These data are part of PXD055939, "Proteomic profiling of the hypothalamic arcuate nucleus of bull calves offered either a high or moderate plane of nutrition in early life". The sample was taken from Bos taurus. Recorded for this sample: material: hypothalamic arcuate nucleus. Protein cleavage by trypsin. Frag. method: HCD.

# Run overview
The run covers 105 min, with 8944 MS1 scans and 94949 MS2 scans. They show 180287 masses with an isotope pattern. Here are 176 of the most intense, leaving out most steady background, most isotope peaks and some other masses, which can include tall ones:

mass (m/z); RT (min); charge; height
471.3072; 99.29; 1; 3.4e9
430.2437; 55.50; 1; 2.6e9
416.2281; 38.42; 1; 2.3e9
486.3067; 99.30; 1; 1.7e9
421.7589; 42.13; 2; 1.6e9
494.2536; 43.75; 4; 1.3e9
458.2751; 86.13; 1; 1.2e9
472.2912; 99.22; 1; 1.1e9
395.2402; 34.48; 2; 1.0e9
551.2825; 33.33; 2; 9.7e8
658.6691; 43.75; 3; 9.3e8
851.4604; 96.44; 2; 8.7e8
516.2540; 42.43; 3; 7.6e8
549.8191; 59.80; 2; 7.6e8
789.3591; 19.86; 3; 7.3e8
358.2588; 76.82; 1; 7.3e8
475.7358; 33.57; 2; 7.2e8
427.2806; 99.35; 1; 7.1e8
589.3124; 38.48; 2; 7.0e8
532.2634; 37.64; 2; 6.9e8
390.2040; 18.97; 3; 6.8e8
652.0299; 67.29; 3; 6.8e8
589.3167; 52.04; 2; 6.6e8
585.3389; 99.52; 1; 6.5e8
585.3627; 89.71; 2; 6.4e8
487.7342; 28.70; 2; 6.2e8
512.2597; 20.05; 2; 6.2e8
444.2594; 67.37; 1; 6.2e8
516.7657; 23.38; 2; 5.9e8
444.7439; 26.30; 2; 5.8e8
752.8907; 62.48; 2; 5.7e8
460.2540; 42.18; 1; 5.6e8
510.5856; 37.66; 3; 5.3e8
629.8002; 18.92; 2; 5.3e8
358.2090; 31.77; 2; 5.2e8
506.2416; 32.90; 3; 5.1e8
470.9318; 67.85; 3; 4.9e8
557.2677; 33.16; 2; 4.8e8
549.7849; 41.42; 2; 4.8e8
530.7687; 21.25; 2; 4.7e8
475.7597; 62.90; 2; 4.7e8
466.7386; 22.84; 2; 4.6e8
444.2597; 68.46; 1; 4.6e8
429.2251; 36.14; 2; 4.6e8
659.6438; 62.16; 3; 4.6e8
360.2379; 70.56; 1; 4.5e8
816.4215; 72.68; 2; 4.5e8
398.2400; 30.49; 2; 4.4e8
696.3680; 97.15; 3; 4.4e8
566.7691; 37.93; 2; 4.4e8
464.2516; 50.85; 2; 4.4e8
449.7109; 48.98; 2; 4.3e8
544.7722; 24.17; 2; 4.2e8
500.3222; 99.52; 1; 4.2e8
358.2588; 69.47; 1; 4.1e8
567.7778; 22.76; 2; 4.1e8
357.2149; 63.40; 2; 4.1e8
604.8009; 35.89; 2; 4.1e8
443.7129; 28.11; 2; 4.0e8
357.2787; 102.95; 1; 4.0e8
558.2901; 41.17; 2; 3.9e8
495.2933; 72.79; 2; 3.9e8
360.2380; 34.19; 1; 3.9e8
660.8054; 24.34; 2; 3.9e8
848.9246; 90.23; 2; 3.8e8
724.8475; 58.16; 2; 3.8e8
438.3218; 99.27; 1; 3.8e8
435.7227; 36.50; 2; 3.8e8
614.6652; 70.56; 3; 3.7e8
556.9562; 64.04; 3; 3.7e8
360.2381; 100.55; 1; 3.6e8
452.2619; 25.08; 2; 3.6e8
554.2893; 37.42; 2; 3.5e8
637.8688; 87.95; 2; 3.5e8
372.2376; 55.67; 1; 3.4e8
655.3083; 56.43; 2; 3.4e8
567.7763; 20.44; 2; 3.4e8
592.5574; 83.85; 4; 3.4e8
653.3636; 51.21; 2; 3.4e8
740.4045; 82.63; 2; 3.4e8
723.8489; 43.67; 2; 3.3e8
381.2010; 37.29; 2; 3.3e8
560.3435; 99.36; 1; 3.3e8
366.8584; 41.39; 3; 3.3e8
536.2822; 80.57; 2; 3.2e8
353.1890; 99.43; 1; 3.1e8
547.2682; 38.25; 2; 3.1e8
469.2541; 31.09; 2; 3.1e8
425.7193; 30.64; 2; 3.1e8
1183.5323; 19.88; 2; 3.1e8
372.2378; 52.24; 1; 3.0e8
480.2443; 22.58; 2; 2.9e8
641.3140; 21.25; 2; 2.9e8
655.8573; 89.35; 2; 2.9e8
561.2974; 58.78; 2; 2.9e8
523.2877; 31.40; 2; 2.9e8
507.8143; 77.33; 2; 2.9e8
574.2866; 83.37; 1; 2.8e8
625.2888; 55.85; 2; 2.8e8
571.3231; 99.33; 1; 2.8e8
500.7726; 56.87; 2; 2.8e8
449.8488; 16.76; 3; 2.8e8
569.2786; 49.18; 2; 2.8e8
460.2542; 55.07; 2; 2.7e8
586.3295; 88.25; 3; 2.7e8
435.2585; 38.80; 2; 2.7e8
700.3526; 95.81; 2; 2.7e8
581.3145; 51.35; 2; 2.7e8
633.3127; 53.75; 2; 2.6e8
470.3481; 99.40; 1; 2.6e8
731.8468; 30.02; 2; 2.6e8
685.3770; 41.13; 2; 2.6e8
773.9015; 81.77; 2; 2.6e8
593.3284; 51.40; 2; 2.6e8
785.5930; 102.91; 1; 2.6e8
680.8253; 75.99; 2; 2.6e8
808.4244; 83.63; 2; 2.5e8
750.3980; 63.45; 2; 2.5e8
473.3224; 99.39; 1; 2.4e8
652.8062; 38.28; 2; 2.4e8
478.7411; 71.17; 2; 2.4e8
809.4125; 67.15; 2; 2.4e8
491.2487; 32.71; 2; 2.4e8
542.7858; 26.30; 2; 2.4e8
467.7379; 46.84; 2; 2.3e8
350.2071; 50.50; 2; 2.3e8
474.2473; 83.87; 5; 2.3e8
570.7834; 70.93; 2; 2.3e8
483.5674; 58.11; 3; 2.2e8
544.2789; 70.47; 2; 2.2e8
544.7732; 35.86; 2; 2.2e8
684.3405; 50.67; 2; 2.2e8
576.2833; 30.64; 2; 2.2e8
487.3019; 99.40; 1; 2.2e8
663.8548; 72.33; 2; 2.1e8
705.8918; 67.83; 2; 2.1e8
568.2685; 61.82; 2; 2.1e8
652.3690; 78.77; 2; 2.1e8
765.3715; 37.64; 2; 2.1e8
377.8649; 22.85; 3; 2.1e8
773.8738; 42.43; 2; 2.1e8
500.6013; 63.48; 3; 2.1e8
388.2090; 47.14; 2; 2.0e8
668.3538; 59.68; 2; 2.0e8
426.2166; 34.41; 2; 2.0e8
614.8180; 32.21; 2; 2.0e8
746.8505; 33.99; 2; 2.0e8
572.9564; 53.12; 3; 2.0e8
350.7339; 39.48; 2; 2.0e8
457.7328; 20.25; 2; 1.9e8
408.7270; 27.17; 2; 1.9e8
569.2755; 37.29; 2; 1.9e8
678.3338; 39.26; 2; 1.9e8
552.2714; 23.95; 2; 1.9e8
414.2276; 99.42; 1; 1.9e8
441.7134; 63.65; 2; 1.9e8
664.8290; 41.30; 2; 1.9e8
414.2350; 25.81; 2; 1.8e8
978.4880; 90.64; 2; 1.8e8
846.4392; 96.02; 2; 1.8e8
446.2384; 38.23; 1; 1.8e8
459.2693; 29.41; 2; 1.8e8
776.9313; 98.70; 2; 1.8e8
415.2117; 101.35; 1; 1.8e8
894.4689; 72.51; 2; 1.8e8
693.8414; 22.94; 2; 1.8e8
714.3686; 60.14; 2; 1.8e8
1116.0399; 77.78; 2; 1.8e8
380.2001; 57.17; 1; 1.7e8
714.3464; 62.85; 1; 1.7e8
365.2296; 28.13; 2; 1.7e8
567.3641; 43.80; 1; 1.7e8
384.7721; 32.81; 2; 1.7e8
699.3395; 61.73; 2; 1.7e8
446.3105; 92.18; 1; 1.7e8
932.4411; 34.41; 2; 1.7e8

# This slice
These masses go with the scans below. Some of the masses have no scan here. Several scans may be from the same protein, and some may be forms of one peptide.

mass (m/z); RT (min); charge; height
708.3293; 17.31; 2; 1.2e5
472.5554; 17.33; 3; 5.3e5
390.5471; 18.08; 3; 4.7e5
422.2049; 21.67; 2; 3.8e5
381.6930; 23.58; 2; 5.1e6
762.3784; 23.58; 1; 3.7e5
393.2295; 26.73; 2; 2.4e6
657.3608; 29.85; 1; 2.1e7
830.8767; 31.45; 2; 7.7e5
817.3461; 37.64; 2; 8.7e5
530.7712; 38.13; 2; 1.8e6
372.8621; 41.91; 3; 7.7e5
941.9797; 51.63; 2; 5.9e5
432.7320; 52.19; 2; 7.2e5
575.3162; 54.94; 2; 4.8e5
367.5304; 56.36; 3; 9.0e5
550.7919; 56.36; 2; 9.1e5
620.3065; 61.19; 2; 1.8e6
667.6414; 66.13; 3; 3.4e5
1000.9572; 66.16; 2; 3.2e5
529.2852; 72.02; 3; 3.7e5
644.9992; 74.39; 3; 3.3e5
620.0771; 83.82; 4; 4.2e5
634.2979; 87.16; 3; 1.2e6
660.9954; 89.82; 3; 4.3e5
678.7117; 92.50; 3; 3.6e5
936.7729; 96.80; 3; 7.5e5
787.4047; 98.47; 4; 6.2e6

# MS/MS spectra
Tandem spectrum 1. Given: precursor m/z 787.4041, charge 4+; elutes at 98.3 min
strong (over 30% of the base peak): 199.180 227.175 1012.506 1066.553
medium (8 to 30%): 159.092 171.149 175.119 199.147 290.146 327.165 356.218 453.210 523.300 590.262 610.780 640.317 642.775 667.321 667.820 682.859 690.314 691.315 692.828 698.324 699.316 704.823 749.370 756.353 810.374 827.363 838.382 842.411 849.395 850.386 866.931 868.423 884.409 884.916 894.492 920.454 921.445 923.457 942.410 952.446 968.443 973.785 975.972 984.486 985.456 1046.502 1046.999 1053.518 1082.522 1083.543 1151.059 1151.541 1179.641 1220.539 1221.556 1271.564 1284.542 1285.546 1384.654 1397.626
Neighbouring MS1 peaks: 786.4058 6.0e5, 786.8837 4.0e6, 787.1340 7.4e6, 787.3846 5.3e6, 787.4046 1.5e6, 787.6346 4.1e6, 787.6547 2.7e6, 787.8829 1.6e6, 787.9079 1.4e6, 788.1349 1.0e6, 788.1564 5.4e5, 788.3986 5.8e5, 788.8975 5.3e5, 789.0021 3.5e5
Identified fragments: immonium W at 159.092; a(2) at 171.149; b(2) at 199.147; b(13)^2 at 682.859; y(5) at 690.314; y(11)^2 at 692.828; y(12)^2 at 749.370; y(6) at 827.363; y(13)^2 at 842.411; b(8) at 894.492; y(15)^2 at 920.454; y(7) at 942.410; y(16)-NH3^2 at 975.972; y(16)^2 at 984.486; b(10) at 1066.553; b(11) at 1179.641; y(10) at 1271.564; y(11) at 1384.654
ID: VVVRPVEDGDIQGVWLLTEVDHWNNEK (99%)
Protein: Tumor protein p63-regulated gene 1-like protein (TPRG1L, Q32LJ4)
Probably co-isolated: LLEM(ox)NLMHAPQVADAILGNQMFTHYDR, charge 4, m/z 786.88; its peaks: y(1) at 175.119; b(2) at 227.175; y(2) at 290.146; b(3) at 356.218; y(3) at 453.210; y(5) at 691.315; y(6) at 838.382

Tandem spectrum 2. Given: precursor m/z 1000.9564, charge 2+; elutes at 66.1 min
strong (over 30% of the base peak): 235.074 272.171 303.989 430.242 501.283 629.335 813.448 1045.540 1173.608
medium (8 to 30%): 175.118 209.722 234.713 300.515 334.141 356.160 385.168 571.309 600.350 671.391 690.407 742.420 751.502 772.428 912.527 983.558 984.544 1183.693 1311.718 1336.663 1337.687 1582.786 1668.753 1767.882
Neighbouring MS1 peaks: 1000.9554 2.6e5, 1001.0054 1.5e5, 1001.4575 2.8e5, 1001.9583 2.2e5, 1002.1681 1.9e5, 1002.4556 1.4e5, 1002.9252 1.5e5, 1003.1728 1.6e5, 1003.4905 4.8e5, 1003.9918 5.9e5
Identified fragments: y(1) at 175.118; b(2) at 235.074; y(2) at 272.171; b(3) at 334.141; b(4)-CH4SO at 385.168; y(4) at 430.242; y(5) at 501.283; y(6) at 600.350; y(7) at 671.391; y(8) at 772.428; y(10) at 1045.540; y(11) at 1173.608; y(12) at 1336.663
ID: SM(ox)VDDTYQC(cam)LTAVAGTPR (99%)
Protein: Neurochondrin (NCDN, Q2KJ97)

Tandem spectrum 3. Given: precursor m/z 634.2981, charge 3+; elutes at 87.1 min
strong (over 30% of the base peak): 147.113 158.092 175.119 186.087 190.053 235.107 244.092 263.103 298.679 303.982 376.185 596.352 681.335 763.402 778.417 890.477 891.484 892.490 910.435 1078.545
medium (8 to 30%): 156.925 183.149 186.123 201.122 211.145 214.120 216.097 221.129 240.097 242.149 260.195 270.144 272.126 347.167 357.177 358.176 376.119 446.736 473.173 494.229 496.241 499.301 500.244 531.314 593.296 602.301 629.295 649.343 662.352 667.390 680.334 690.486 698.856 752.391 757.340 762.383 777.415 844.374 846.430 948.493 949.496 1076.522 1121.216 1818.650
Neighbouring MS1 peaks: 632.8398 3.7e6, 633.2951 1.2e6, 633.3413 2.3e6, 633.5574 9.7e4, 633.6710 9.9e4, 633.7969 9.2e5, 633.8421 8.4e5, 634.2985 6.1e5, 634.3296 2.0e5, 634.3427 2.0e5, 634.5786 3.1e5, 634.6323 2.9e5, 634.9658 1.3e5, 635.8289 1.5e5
Identified fragments: y(1) at 147.113; a(2) at 158.092; b(2) at 186.087; y(2) at 260.195; b(5) at 500.244; y(5) at 531.314; b(6) at 629.295; y(6) at 662.352; b(7) at 757.340; y(7) at 763.402; b(8) at 844.374; y(8)-CH4SO at 846.430; y(8) at 910.435
ID: NATNVEQSFM(ox)TMAAEIK (99%)
Protein: small monomeric GTPase (RAB1A, A1L528)

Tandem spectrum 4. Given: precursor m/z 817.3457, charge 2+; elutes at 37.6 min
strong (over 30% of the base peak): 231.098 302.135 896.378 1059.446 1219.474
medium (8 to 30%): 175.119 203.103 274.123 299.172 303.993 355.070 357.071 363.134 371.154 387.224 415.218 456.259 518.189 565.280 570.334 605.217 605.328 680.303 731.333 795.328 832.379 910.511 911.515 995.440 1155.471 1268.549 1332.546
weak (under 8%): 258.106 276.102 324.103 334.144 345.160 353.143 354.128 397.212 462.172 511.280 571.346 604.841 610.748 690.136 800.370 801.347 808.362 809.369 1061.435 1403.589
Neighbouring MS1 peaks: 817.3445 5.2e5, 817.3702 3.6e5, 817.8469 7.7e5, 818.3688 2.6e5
Identified fragments: y(1) at 175.119; a(2) at 203.103; b(2) at 231.098; LC(cam) internal at 274.123; b(3) at 302.135; C(cam)Y internal at 324.103; ALC(cam) internal at 345.160; a(4) at 387.224; b(4)-H2O at 397.212; b(4) at 415.218; y(5) at 565.280; y(6) at 680.303; y(7)-CH4SO at 731.333; y(7) at 795.328; y(8)-CH4SO at 832.379; y(8) at 896.378; y(9)-CH4SO at 995.440; y(9) at 1059.446; y(10)-CH4SO at 1155.471; y(10) at 1219.474; y(11) at 1332.546; y(12) at 1403.589
ID: TEALC(cam)YTDDTAM(ox)AR (99%)
Protein: ADP-ribosylhydrolase ARH3 (ADPRS, Q3SYV9)

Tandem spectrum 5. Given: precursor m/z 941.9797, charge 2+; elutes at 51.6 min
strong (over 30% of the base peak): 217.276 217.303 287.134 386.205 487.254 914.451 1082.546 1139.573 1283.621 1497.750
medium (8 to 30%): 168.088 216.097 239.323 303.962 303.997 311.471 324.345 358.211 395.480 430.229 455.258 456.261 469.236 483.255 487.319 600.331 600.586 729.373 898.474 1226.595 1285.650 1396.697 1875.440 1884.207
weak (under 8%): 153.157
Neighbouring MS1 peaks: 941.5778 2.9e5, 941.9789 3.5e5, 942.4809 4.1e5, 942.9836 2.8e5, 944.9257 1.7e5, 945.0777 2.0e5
Identified fragments: b(2) at 216.097; b(3) at 287.134; a(4) at 358.211; b(4) at 386.205; y(4) at 430.229; b(5)-H2O at 469.236; b(5) at 487.254; b(6) at 600.331; y(7) at 729.373; b(10) at 898.474; y(9) at 914.451; y(11) at 1082.546; y(12) at 1139.573; y(13) at 1226.595; b(14) at 1283.621; b(15) at 1396.697; y(16) at 1497.750
ID: TNAVTLGSGPAGQELGPGEK (99%)
Protein: Ras-related protein Rab-25 (RAB25, Q58DW6)

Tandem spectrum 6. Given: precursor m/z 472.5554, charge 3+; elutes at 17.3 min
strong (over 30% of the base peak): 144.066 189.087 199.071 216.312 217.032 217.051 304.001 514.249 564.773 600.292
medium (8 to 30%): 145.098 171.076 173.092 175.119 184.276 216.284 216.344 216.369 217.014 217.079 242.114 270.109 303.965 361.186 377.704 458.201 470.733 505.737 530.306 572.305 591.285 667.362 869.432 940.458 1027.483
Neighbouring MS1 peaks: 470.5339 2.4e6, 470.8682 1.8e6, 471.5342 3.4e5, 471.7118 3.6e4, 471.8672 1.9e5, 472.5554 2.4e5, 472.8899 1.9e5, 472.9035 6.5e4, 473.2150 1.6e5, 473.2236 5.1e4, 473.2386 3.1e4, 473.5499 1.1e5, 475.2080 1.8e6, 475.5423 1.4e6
Identified fragments: TA-CO internal at 145.098; TA internal at 173.092; y(1) at 175.119; a(2) at 189.087; b(2)-H2O at 199.071; b(2) at 217.079; b(3)-H2O at 270.109; y(6)^2 at 377.704; y(8)^2 at 470.733; y(9)-NH3^2 at 505.737; y(9)^2 at 514.249; y(4) at 530.306; y(10)^2 at 564.773; y(11)-H2O^2 at 591.285; y(11)^2 at 600.292; y(5) at 667.362; y(8) at 940.458; y(9) at 1027.483
ID: DTATSADSHQNLR (99%)
Protein: N-acetylated-alpha-linked acidic dipeptidase 2 (NAALAD2, A0AAA9TAD7)

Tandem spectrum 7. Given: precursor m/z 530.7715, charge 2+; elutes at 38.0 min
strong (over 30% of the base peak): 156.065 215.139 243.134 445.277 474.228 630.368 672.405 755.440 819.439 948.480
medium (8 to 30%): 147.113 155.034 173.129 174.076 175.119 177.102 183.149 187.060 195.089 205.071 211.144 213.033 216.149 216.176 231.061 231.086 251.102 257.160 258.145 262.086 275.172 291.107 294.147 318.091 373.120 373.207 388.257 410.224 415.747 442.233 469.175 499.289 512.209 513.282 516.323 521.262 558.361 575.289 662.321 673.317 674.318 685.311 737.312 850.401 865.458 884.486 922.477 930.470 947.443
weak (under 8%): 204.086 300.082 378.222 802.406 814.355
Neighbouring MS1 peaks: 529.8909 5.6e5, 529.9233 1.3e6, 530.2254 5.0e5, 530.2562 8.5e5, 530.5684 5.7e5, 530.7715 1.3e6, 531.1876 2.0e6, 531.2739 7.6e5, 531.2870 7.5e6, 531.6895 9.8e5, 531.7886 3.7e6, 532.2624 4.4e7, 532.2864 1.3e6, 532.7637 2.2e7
Identified fragments: y(1) at 147.113; a(2) at 183.149; b(2) at 211.144; y(2) at 294.147; y(8)-CH4SO^2 at 442.233; y(8)^2 at 474.228; y(6)-CH4SO at 673.317; y(6) at 737.312; y(7) at 850.401; y(8) at 947.443
ID: IPLDVNDM(ox)K (90%)
Protein: Cysteine desulfurase (NFS1, A5PKG4)

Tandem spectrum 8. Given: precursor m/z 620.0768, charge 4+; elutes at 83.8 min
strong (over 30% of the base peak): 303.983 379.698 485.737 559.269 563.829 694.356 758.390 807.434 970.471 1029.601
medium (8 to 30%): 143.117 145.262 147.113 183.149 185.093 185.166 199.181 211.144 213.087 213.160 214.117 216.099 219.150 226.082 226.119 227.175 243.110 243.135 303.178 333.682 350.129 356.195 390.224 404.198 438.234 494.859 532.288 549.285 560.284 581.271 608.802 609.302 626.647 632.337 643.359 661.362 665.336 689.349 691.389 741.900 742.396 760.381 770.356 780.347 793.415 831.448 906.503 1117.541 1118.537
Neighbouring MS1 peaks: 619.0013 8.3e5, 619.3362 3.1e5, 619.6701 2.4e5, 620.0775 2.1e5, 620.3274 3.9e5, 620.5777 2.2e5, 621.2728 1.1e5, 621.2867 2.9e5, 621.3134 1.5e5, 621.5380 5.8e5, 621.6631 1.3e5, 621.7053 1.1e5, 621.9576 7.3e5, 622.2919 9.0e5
Identified fragments: y(1) at 147.113; PD-CO internal at 185.093; IV-CO internal at 185.166; II-CO internal at 199.181; PD internal at 213.087; IV internal at 213.160; VN internal at 214.117; II internal at 227.175; NQ internal at 243.110; NQL internal at 356.195; y(6)^2 at 379.698; y(3) at 404.198; y(8)^2 at 485.737; y(4) at 532.288; y(9)^2 at 559.269; b(5) at 581.271; y(10)^2 at 608.802; y(10)^2 13C at 609.302; y(11)^2 at 665.336; b(6) at 694.356; y(6) at 758.390; b(7) at 807.434; b(8) at 906.503; y(8) at 970.471; y(9) at 1117.541; y(9) 13C at 1118.537
ID: IDTHNIIVNQLVFPDPEKPC(cam)K (99%)
Protein: ATPase GET3 (GET3, A5PJI5)

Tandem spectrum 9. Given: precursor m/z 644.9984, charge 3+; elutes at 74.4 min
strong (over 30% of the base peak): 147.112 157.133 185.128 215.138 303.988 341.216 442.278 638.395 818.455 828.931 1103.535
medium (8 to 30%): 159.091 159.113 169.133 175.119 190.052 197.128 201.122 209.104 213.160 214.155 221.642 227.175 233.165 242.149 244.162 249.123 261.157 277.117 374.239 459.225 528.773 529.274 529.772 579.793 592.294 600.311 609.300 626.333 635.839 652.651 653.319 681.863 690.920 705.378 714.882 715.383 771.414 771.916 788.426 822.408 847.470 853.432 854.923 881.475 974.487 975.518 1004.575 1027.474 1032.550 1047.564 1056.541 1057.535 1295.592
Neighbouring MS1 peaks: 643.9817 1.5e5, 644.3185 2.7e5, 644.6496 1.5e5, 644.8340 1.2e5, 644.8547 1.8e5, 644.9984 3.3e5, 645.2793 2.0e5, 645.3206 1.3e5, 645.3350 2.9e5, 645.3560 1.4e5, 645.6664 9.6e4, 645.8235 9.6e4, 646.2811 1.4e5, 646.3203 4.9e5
Identified fragments: y(1) at 175.119; y(4)^2 at 221.642; a(2) at 249.123; b(2) at 277.117; y(4) at 442.278; y(6) at 638.395; y(13)^2 at 714.882; y(13)^2 13C at 715.383; y(14)^2 at 771.414; y(14)^2 13C at 771.916; y(15)^2 at 828.931; y(9) at 881.475; b(11) at 1295.592
ID: EFDIYREVGGEPVPVAR (90%)
Protein: Cytosolic arginine sensor for mTORC1 subunit 1 (CASTOR1, Q0V8A3)

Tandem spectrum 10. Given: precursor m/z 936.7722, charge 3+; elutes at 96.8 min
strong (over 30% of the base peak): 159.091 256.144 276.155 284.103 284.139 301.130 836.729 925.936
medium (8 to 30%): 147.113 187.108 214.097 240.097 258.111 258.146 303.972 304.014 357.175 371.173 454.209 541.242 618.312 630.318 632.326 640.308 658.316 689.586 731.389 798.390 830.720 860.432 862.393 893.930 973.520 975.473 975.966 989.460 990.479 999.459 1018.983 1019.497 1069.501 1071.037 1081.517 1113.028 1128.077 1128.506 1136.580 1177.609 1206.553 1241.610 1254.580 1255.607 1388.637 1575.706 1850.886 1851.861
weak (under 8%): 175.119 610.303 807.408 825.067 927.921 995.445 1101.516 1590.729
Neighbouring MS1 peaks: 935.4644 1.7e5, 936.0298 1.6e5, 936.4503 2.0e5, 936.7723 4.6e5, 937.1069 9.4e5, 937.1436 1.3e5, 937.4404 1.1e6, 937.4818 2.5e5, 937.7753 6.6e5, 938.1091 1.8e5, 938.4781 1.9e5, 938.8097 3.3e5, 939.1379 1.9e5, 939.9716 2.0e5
Identified fragments: y(1) at 147.113; immonium W at 159.091; SV internal at 187.108; PW-CO internal at 256.144; y(2)-H2O at 258.146; y(2) at 276.155; b(2)-NH3 at 284.103; PW internal at 284.139; b(2) at 301.130; PWS internal at 371.173; y(6) at 618.312; PWSTSV internal at 658.316; y(22)^3 at 836.729; y(8) at 862.393; y(16)^2 at 925.936; y(17)^2 at 975.473; y(17)^2 13C at 975.966; y(9) at 999.459; y(18)^2 at 1018.983; y(19)^2 at 1069.501; y(20)^2 at 1113.028; y(10) at 1128.506; y(22)^2 at 1254.580; y(12) at 1388.637; y(14) at 1590.729; y(16) at 1850.886
ID: WNPWSTSVPYTTFIEHPM(ox)AGVDEK (99%)
Protein: Tumor protein p63-regulated gene 1-like protein (TPRG1L, Q32LJ4)

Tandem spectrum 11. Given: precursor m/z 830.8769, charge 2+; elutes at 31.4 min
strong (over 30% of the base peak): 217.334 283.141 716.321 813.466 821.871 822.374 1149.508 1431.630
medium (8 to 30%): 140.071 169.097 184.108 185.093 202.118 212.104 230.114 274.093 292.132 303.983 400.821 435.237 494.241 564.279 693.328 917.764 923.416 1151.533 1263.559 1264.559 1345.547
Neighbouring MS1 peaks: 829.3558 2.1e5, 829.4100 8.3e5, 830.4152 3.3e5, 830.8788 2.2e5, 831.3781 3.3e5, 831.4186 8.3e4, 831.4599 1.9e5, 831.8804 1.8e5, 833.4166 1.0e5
Identified fragments: PA internal at 169.097; a(2) at 202.118; b(2)-H2O at 212.104; b(2) at 230.114; PAN internal at 283.141; y(3) at 435.237; b(5)-H2O at 494.241; y(4) at 564.279; y(5) at 693.328; y(12)^2 at 716.321; prec-H2O^2 at 821.871; y(6) at 822.374; y(7) at 923.416; y(9) at 1149.508; y(10) at 1263.559; y(10) 13C at 1264.559; y(12) at 1431.630
ID: QTPANPETEEEPYR (99%)
Protein: Metaxin-1 (MTX1, Q2TBS1)

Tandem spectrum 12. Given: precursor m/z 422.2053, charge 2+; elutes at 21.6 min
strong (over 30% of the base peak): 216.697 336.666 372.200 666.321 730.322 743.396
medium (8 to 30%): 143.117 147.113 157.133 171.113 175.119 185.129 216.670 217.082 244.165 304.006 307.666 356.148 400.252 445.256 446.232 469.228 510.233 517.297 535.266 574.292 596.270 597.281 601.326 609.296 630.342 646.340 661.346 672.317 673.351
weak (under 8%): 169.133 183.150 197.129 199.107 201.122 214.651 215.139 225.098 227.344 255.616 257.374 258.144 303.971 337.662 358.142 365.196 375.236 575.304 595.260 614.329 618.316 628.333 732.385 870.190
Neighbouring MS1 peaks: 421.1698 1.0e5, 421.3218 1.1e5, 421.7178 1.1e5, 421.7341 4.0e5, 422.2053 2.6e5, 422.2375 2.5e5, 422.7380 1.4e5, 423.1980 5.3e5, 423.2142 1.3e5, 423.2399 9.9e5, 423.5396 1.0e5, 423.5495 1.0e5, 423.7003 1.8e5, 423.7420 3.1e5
Identified fragments: a(2) at 143.117; b(2) at 171.113; y(1) at 175.119; y(4)-CH4SO at 446.232; y(4) at 510.233; y(5)-CH4SO at 609.296; y(6)-CH4SO at 666.321; y(6) at 730.322
ID: LGYSM(ox)TR (65%)
Protein: Tumor protein p63-regulated gene 1-like protein (TPRG1L, Q32LJ4), if the peptide is right

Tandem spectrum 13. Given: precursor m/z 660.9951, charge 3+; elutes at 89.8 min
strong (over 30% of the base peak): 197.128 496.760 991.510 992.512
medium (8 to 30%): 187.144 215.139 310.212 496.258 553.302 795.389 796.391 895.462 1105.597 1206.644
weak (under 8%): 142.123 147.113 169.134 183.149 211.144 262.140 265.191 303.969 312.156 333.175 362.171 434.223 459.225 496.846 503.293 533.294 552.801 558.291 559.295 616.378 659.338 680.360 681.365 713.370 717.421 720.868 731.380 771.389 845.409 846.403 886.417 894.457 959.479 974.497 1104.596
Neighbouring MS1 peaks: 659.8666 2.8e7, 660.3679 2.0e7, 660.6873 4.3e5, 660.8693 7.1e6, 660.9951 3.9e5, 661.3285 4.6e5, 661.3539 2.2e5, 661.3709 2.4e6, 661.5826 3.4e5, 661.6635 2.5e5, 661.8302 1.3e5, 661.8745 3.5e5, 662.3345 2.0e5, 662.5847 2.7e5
Identified fragments: a(2) at 215.139; y(4) at 503.293; y(5) at 616.378; y(6) at 717.421
ID: ELYQEAQEC(cam)LTLLSQR (60%)
Protein: Metaxin-1 (MTX1, Q2TBS1), if the peptide is right
Probably co-isolated: ITLPVDFVTADK, charge 2, m/z 659.87; its peaks: y(1) at 147.113; y(2) at 262.140; y(3) at 333.175; y(4) at 434.223; y(5) at 533.294; y(6) at 680.360; y(7) at 795.389; y(8) at 894.457; y(9) at 991.510; y(10) at 1104.596

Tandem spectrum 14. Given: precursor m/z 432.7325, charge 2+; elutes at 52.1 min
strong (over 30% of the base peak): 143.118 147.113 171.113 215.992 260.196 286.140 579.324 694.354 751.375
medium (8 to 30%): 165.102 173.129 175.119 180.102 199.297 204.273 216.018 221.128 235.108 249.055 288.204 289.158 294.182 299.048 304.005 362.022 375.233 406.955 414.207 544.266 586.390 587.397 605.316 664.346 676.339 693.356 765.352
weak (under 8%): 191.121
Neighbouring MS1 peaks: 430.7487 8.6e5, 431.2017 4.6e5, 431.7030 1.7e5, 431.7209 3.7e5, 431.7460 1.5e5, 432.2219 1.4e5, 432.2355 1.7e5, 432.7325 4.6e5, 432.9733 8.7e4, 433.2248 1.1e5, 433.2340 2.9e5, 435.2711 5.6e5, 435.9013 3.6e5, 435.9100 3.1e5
Identified fragments: a(2) at 143.118; b(2) at 171.113; y(1) at 175.119; b(3) at 286.140; y(3) at 375.233; y(5) at 579.324; y(6)-H2O at 676.339; y(6) at 694.354; y(7) at 751.375
ID: LGDFGLSR (75%)
Protein: Focal adhesion kinase 1 (PTK2, F1MS29), if the peptide is right

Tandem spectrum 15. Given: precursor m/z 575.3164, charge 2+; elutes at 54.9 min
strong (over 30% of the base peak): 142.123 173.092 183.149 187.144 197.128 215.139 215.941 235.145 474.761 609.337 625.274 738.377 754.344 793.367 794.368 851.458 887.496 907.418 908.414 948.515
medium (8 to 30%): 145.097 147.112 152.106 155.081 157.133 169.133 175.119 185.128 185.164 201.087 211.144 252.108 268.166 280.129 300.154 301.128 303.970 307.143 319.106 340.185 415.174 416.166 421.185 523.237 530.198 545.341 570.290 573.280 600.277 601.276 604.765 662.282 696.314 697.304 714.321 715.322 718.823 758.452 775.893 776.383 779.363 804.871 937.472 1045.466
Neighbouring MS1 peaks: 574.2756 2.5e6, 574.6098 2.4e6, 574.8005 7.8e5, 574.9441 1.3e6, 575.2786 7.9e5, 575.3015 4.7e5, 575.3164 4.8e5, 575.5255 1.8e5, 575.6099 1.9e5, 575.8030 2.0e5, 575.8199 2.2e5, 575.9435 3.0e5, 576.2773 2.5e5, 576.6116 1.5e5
Identified fragments: y(1) at 175.119; a(2) at 235.145; y(5) at 545.341; y(7) at 758.452; y(8) at 887.496
ID: VYENVTGLVR (90%)
Protein: Focal adhesion kinase 1 (PTK2, F1MS29)
Probably co-isolated: LTALDYHNPAGFNC(cam)K, charge 3, m/z 574.28; its peaks: y(1) at 147.112; b(2) at 215.139; y(2) at 307.143; y(3) at 421.185; y(5) at 625.274; y(6) at 696.314; y(7) at 793.367

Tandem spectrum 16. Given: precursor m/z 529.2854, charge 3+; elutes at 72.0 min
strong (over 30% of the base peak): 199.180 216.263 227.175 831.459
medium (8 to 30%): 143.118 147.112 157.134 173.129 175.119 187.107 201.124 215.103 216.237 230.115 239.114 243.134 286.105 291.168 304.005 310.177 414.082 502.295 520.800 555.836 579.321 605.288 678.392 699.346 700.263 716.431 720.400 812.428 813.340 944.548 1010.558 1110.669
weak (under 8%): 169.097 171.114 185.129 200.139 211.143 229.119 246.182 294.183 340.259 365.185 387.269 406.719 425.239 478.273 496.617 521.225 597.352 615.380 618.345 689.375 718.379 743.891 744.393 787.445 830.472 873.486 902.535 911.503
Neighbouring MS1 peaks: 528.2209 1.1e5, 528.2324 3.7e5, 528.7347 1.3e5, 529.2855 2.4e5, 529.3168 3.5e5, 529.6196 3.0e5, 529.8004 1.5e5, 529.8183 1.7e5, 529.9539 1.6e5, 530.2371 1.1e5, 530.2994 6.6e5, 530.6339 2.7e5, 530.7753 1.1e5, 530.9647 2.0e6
Identified fragments: y(1) at 147.112; a(2) at 187.107; b(2) at 215.103; y(2) at 310.177; y(9)^2 at 555.836; y(10)-H2O^2 at 597.352; y(12)^2 at 743.891; y(12)^2 13C at 744.393; y(6) at 787.445; y(9) at 1110.669
ID: VDC(cam)TPLLHQLVYK (90%)
Protein: N-acetylated-alpha-linked acidic dipeptidase 2 (NAALAD2, A0AAA9TAD7)

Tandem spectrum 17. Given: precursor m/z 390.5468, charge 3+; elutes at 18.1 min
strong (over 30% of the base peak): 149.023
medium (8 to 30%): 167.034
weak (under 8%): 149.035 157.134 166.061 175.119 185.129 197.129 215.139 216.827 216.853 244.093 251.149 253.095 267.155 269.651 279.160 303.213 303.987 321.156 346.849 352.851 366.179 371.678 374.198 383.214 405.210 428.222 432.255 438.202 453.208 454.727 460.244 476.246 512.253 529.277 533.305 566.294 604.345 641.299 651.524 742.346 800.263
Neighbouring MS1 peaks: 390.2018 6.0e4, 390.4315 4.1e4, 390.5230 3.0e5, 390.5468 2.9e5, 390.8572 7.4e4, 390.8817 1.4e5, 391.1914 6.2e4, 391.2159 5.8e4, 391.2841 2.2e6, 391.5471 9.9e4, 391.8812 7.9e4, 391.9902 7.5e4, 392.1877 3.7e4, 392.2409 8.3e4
Identified fragments: b(2) at 251.149; y(4)^2 at 267.155; y(2) at 303.213; y(9)^3 at 352.851; b(3) at 366.179; y(3) at 432.255; b(4) at 453.208; y(8)^2 at 460.244; y(4) at 533.305; b(5) at 566.294; y(5) at 604.345
ID: LHDSLATERK (90%)
Protein: Signal peptidase complex subunit 2 (SPCS2, E1BEI2)
Probably co-isolated: DQALTEEHAR, charge 3, m/z 390.52; its peaks: y(1) at 175.119; b(2) at 244.093; y(3) at 383.214; y(4) at 512.253; y(5) at 641.299; y(6) at 742.346

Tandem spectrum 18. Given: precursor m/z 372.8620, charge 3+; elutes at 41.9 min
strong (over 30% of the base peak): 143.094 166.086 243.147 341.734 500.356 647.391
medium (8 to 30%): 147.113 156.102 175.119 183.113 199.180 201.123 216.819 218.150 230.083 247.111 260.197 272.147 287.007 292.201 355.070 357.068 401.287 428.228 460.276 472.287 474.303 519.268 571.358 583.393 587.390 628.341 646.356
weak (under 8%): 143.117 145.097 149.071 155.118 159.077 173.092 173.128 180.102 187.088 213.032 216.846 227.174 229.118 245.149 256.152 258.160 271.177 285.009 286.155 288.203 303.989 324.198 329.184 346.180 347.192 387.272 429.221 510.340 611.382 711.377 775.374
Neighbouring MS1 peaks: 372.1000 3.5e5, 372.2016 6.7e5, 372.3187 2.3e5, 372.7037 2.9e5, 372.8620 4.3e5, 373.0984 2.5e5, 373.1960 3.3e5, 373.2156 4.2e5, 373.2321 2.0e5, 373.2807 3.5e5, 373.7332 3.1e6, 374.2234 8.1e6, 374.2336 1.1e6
Identified fragments: y(1) at 147.113; a(2) at 201.123; b(2) at 229.118; y(4) at 428.228; y(6) at 628.341; y(7)-CH4SO at 711.377; y(7) at 775.374
ID: IDLM(ox)SISGHK (90%)
Protein: Cysteine desulfurase (NFS1, A5PKG4)

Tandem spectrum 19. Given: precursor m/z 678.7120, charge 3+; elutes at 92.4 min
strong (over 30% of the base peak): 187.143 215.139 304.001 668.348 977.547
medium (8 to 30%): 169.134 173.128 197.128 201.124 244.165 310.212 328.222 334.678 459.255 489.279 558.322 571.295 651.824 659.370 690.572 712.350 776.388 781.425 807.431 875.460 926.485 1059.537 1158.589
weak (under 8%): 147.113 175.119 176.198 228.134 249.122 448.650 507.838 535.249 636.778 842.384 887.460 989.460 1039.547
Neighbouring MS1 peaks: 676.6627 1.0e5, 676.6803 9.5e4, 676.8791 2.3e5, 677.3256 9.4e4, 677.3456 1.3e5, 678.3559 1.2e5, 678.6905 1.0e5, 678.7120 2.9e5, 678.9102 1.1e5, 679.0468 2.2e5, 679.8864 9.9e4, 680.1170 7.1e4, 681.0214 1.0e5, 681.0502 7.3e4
Identified fragments: TV-CO internal at 173.128; y(1) at 175.119; a(2) at 187.143; b(2)-H2O at 197.128; TV internal at 201.124; b(2) at 215.139; b(3)-H2O at 310.212; b(3) at 328.222; y(6)^2 at 334.678; y(9)^2 at 489.279; y(5) at 571.295; y(6) at 668.348; y(7) at 781.425; b(9)-H2O at 926.485; y(9) at 977.547
ID: TLLATVDETIPVLPASTHR (90%)
Protein: Focal adhesion kinase 1 (PTK2, F1MS29)

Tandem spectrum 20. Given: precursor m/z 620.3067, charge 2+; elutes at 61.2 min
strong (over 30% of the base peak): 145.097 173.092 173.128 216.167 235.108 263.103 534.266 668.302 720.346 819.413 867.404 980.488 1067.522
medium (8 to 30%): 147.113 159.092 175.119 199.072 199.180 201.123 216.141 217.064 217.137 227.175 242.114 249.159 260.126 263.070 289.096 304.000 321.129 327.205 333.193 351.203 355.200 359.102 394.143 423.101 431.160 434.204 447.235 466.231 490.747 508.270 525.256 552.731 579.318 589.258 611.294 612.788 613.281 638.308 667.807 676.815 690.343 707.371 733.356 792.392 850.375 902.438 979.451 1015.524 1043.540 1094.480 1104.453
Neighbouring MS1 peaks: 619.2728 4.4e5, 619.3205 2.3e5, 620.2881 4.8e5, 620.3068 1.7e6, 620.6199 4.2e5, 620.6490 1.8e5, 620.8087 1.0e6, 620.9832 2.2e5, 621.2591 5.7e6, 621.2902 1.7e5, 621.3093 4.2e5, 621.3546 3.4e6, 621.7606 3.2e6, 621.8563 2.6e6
Identified fragments: a(2) at 145.097; y(1) at 147.113; b(2) at 173.092; SL-CO internal at 173.128; SL internal at 201.123; b(3)-H2O at 242.114; b(3) at 260.126; C(cam)Q internal at 289.096; y(3) at 351.203; b(4)-H2O at 355.200; y(7)^2 at 434.204; y(4) at 466.231; y(8)^2 at 490.747; y(9)-H2O^2 at 525.256; y(9)^2 at 534.266; y(5) at 579.318; prec-H2O^2 at 611.294; y(6)-NH3 at 690.343; y(6) at 707.371; y(7)-NH3 at 850.375; y(7) at 867.404; y(8) at 980.488; y(9) at 1067.522
ID: TASLC(cam)QLDGFK (99%)
Protein: Tumor protein p63-regulated gene 1-like protein (TPRG1L, Q32LJ4)
Probably co-isolated: M(ox)DC(cam)VWSNWK, charge 2, m/z 621.26; its peaks: b(2) at 263.070; y(2) at 333.193; b(3) at 423.101; y(3) at 447.235; y(5) at 720.346; y(6) at 819.413; y(7) at 979.451; y(8) at 1094.480

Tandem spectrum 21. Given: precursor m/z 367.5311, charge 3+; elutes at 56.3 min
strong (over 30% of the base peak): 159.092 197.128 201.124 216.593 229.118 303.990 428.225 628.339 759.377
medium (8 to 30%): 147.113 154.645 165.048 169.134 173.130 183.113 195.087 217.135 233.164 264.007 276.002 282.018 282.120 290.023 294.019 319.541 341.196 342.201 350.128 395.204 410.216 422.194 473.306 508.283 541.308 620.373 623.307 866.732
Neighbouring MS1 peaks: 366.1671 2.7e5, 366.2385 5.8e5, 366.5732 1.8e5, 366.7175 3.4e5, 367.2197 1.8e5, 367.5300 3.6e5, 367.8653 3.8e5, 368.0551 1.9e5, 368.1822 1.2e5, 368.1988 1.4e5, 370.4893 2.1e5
Against scan 18, the neutral mass is about 15.99 Da lighter. Recurring here: scan 18's b(2), y(1), y(4) and y(6). Moved by the same mass: scan 18's y(7) to 759.377.
Identified fragments: y(1) at 147.113; a(2) at 201.124; b(2) at 229.118; SGH internal at 282.120; y(3) at 341.196; b(3) at 342.201; ISGH internal at 395.204; y(4)-H2O at 410.216; y(4) at 428.225; y(5) at 541.308; y(6) at 628.339; y(7) at 759.377
ID: IDLMSISGHK (99%)
Protein: Cysteine desulfurase (NFS1, A5PKG4)

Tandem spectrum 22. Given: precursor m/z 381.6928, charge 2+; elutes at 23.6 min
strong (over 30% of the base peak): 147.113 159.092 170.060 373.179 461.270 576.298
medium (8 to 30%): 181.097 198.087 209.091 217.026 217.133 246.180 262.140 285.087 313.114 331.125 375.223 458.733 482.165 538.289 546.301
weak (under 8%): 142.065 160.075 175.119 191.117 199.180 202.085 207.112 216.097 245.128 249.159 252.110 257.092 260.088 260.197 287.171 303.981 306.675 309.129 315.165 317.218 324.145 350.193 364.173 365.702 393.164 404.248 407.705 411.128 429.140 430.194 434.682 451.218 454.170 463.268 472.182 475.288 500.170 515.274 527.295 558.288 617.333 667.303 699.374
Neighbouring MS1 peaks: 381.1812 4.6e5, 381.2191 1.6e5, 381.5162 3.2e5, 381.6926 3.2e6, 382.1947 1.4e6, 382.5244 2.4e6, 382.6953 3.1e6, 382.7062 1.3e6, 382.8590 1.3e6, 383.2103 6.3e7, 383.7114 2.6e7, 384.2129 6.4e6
Identified fragments: y(1) at 147.113; immonium W at 159.092; GSA-H2O internal at 198.087; GSA internal at 216.097; y(2) at 246.180; DGS internal at 260.088; GSAV internal at 315.165; y(3) at 317.218; DGSA internal at 331.125; prec-NH3^2 at 373.179; y(4) at 404.248; y(5) at 461.270; y(6)-H2O at 558.288; y(6) at 576.298
ID: WDGSAVK (99%)
Protein: Signal peptidase complex subunit 2 (SPCS2, E1BEI2)

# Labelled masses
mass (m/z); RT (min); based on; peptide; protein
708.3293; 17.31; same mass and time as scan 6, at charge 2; DTATSADSHQNLR; NAALAD2
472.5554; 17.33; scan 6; DTATSADSHQNLR; NAALAD2
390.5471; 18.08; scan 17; LHDSLATERK; SPCS2
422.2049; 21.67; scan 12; LGYSM(ox)TR (uncertain); TPRG1L, if the peptide is right
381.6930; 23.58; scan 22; WDGSAVK; SPCS2
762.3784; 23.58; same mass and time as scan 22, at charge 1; WDGSAVK; SPCS2
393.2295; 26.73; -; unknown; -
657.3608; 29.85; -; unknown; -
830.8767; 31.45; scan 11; QTPANPETEEEPYR; MTX1
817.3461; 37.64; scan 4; TEALC(cam)YTDDTAM(ox)AR; ADPRS
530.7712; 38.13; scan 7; IPLDVNDM(ox)K; NFS1
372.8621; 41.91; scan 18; IDLM(ox)SISGHK; NFS1
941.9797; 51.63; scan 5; TNAVTLGSGPAGQELGPGEK; RAB25
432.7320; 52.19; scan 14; LGDFGLSR (uncertain); PTK2, if the peptide is right
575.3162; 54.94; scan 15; VYENVTGLVR; PTK2
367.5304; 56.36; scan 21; IDLMSISGHK; NFS1
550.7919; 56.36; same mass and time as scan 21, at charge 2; IDLMSISGHK; NFS1
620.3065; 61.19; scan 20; TASLC(cam)QLDGFK; TPRG1L
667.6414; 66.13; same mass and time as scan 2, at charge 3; SM(ox)VDDTYQC(cam)LTAVAGTPR; NCDN
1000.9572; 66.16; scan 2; SM(ox)VDDTYQC(cam)LTAVAGTPR; NCDN
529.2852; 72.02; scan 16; VDC(cam)TPLLHQLVYK; NAALAD2
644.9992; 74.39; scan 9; EFDIYREVGGEPVPVAR; CASTOR1
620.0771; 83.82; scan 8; IDTHNIIVNQLVFPDPEKPC(cam)K; GET3
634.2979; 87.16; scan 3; NATNVEQSFM(ox)TMAAEIK; RAB1A
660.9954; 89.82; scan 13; ELYQEAQEC(cam)LTLLSQR (uncertain); MTX1, if the peptide is right
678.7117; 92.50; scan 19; TLLATVDETIPVLPASTHR; PTK2
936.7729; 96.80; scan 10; WNPWSTSVPYTTFIEHPM(ox)AGVDEK; TPRG1L
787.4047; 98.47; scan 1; VVVRPVEDGDIQGVWLLTEVDHWNNEK; TPRG1L

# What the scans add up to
- Scans 1, 10 and 20: 3 peptides of Tumor protein p63-regulated gene 1-like protein (TPRG1L, Q32LJ4). These scans cover residues 83-109 and 182-216 of its 275 residues. Scan 12 may belong here too.
- Scans 6 and 16: 2 peptides of N-acetylated-alpha-linked acidic dipeptidase 2 (NAALAD2, A0AAA9TAD7). These scans cover residues 36-48 and 454-466 of its 740 residues.
- Scans 7, 18 and 21: 2 peptides of Cysteine desulfurase (NFS1, A5PKG4). These scans cover residues 240-258 of its 457 residues.
- Scans 15 and 19: 2 peptides of Focal adhesion kinase 1 (PTK2, F1MS29). These scans cover residues 968-977 and 1007-1025 of its 1096 residues. Scan 14 may belong here too.
- Scans 17 and 22: 2 peptides of Signal peptidase complex subunit 2 (SPCS2, E1BEI2). These scans cover residues 51-57 and 215-224 of its 226 residues.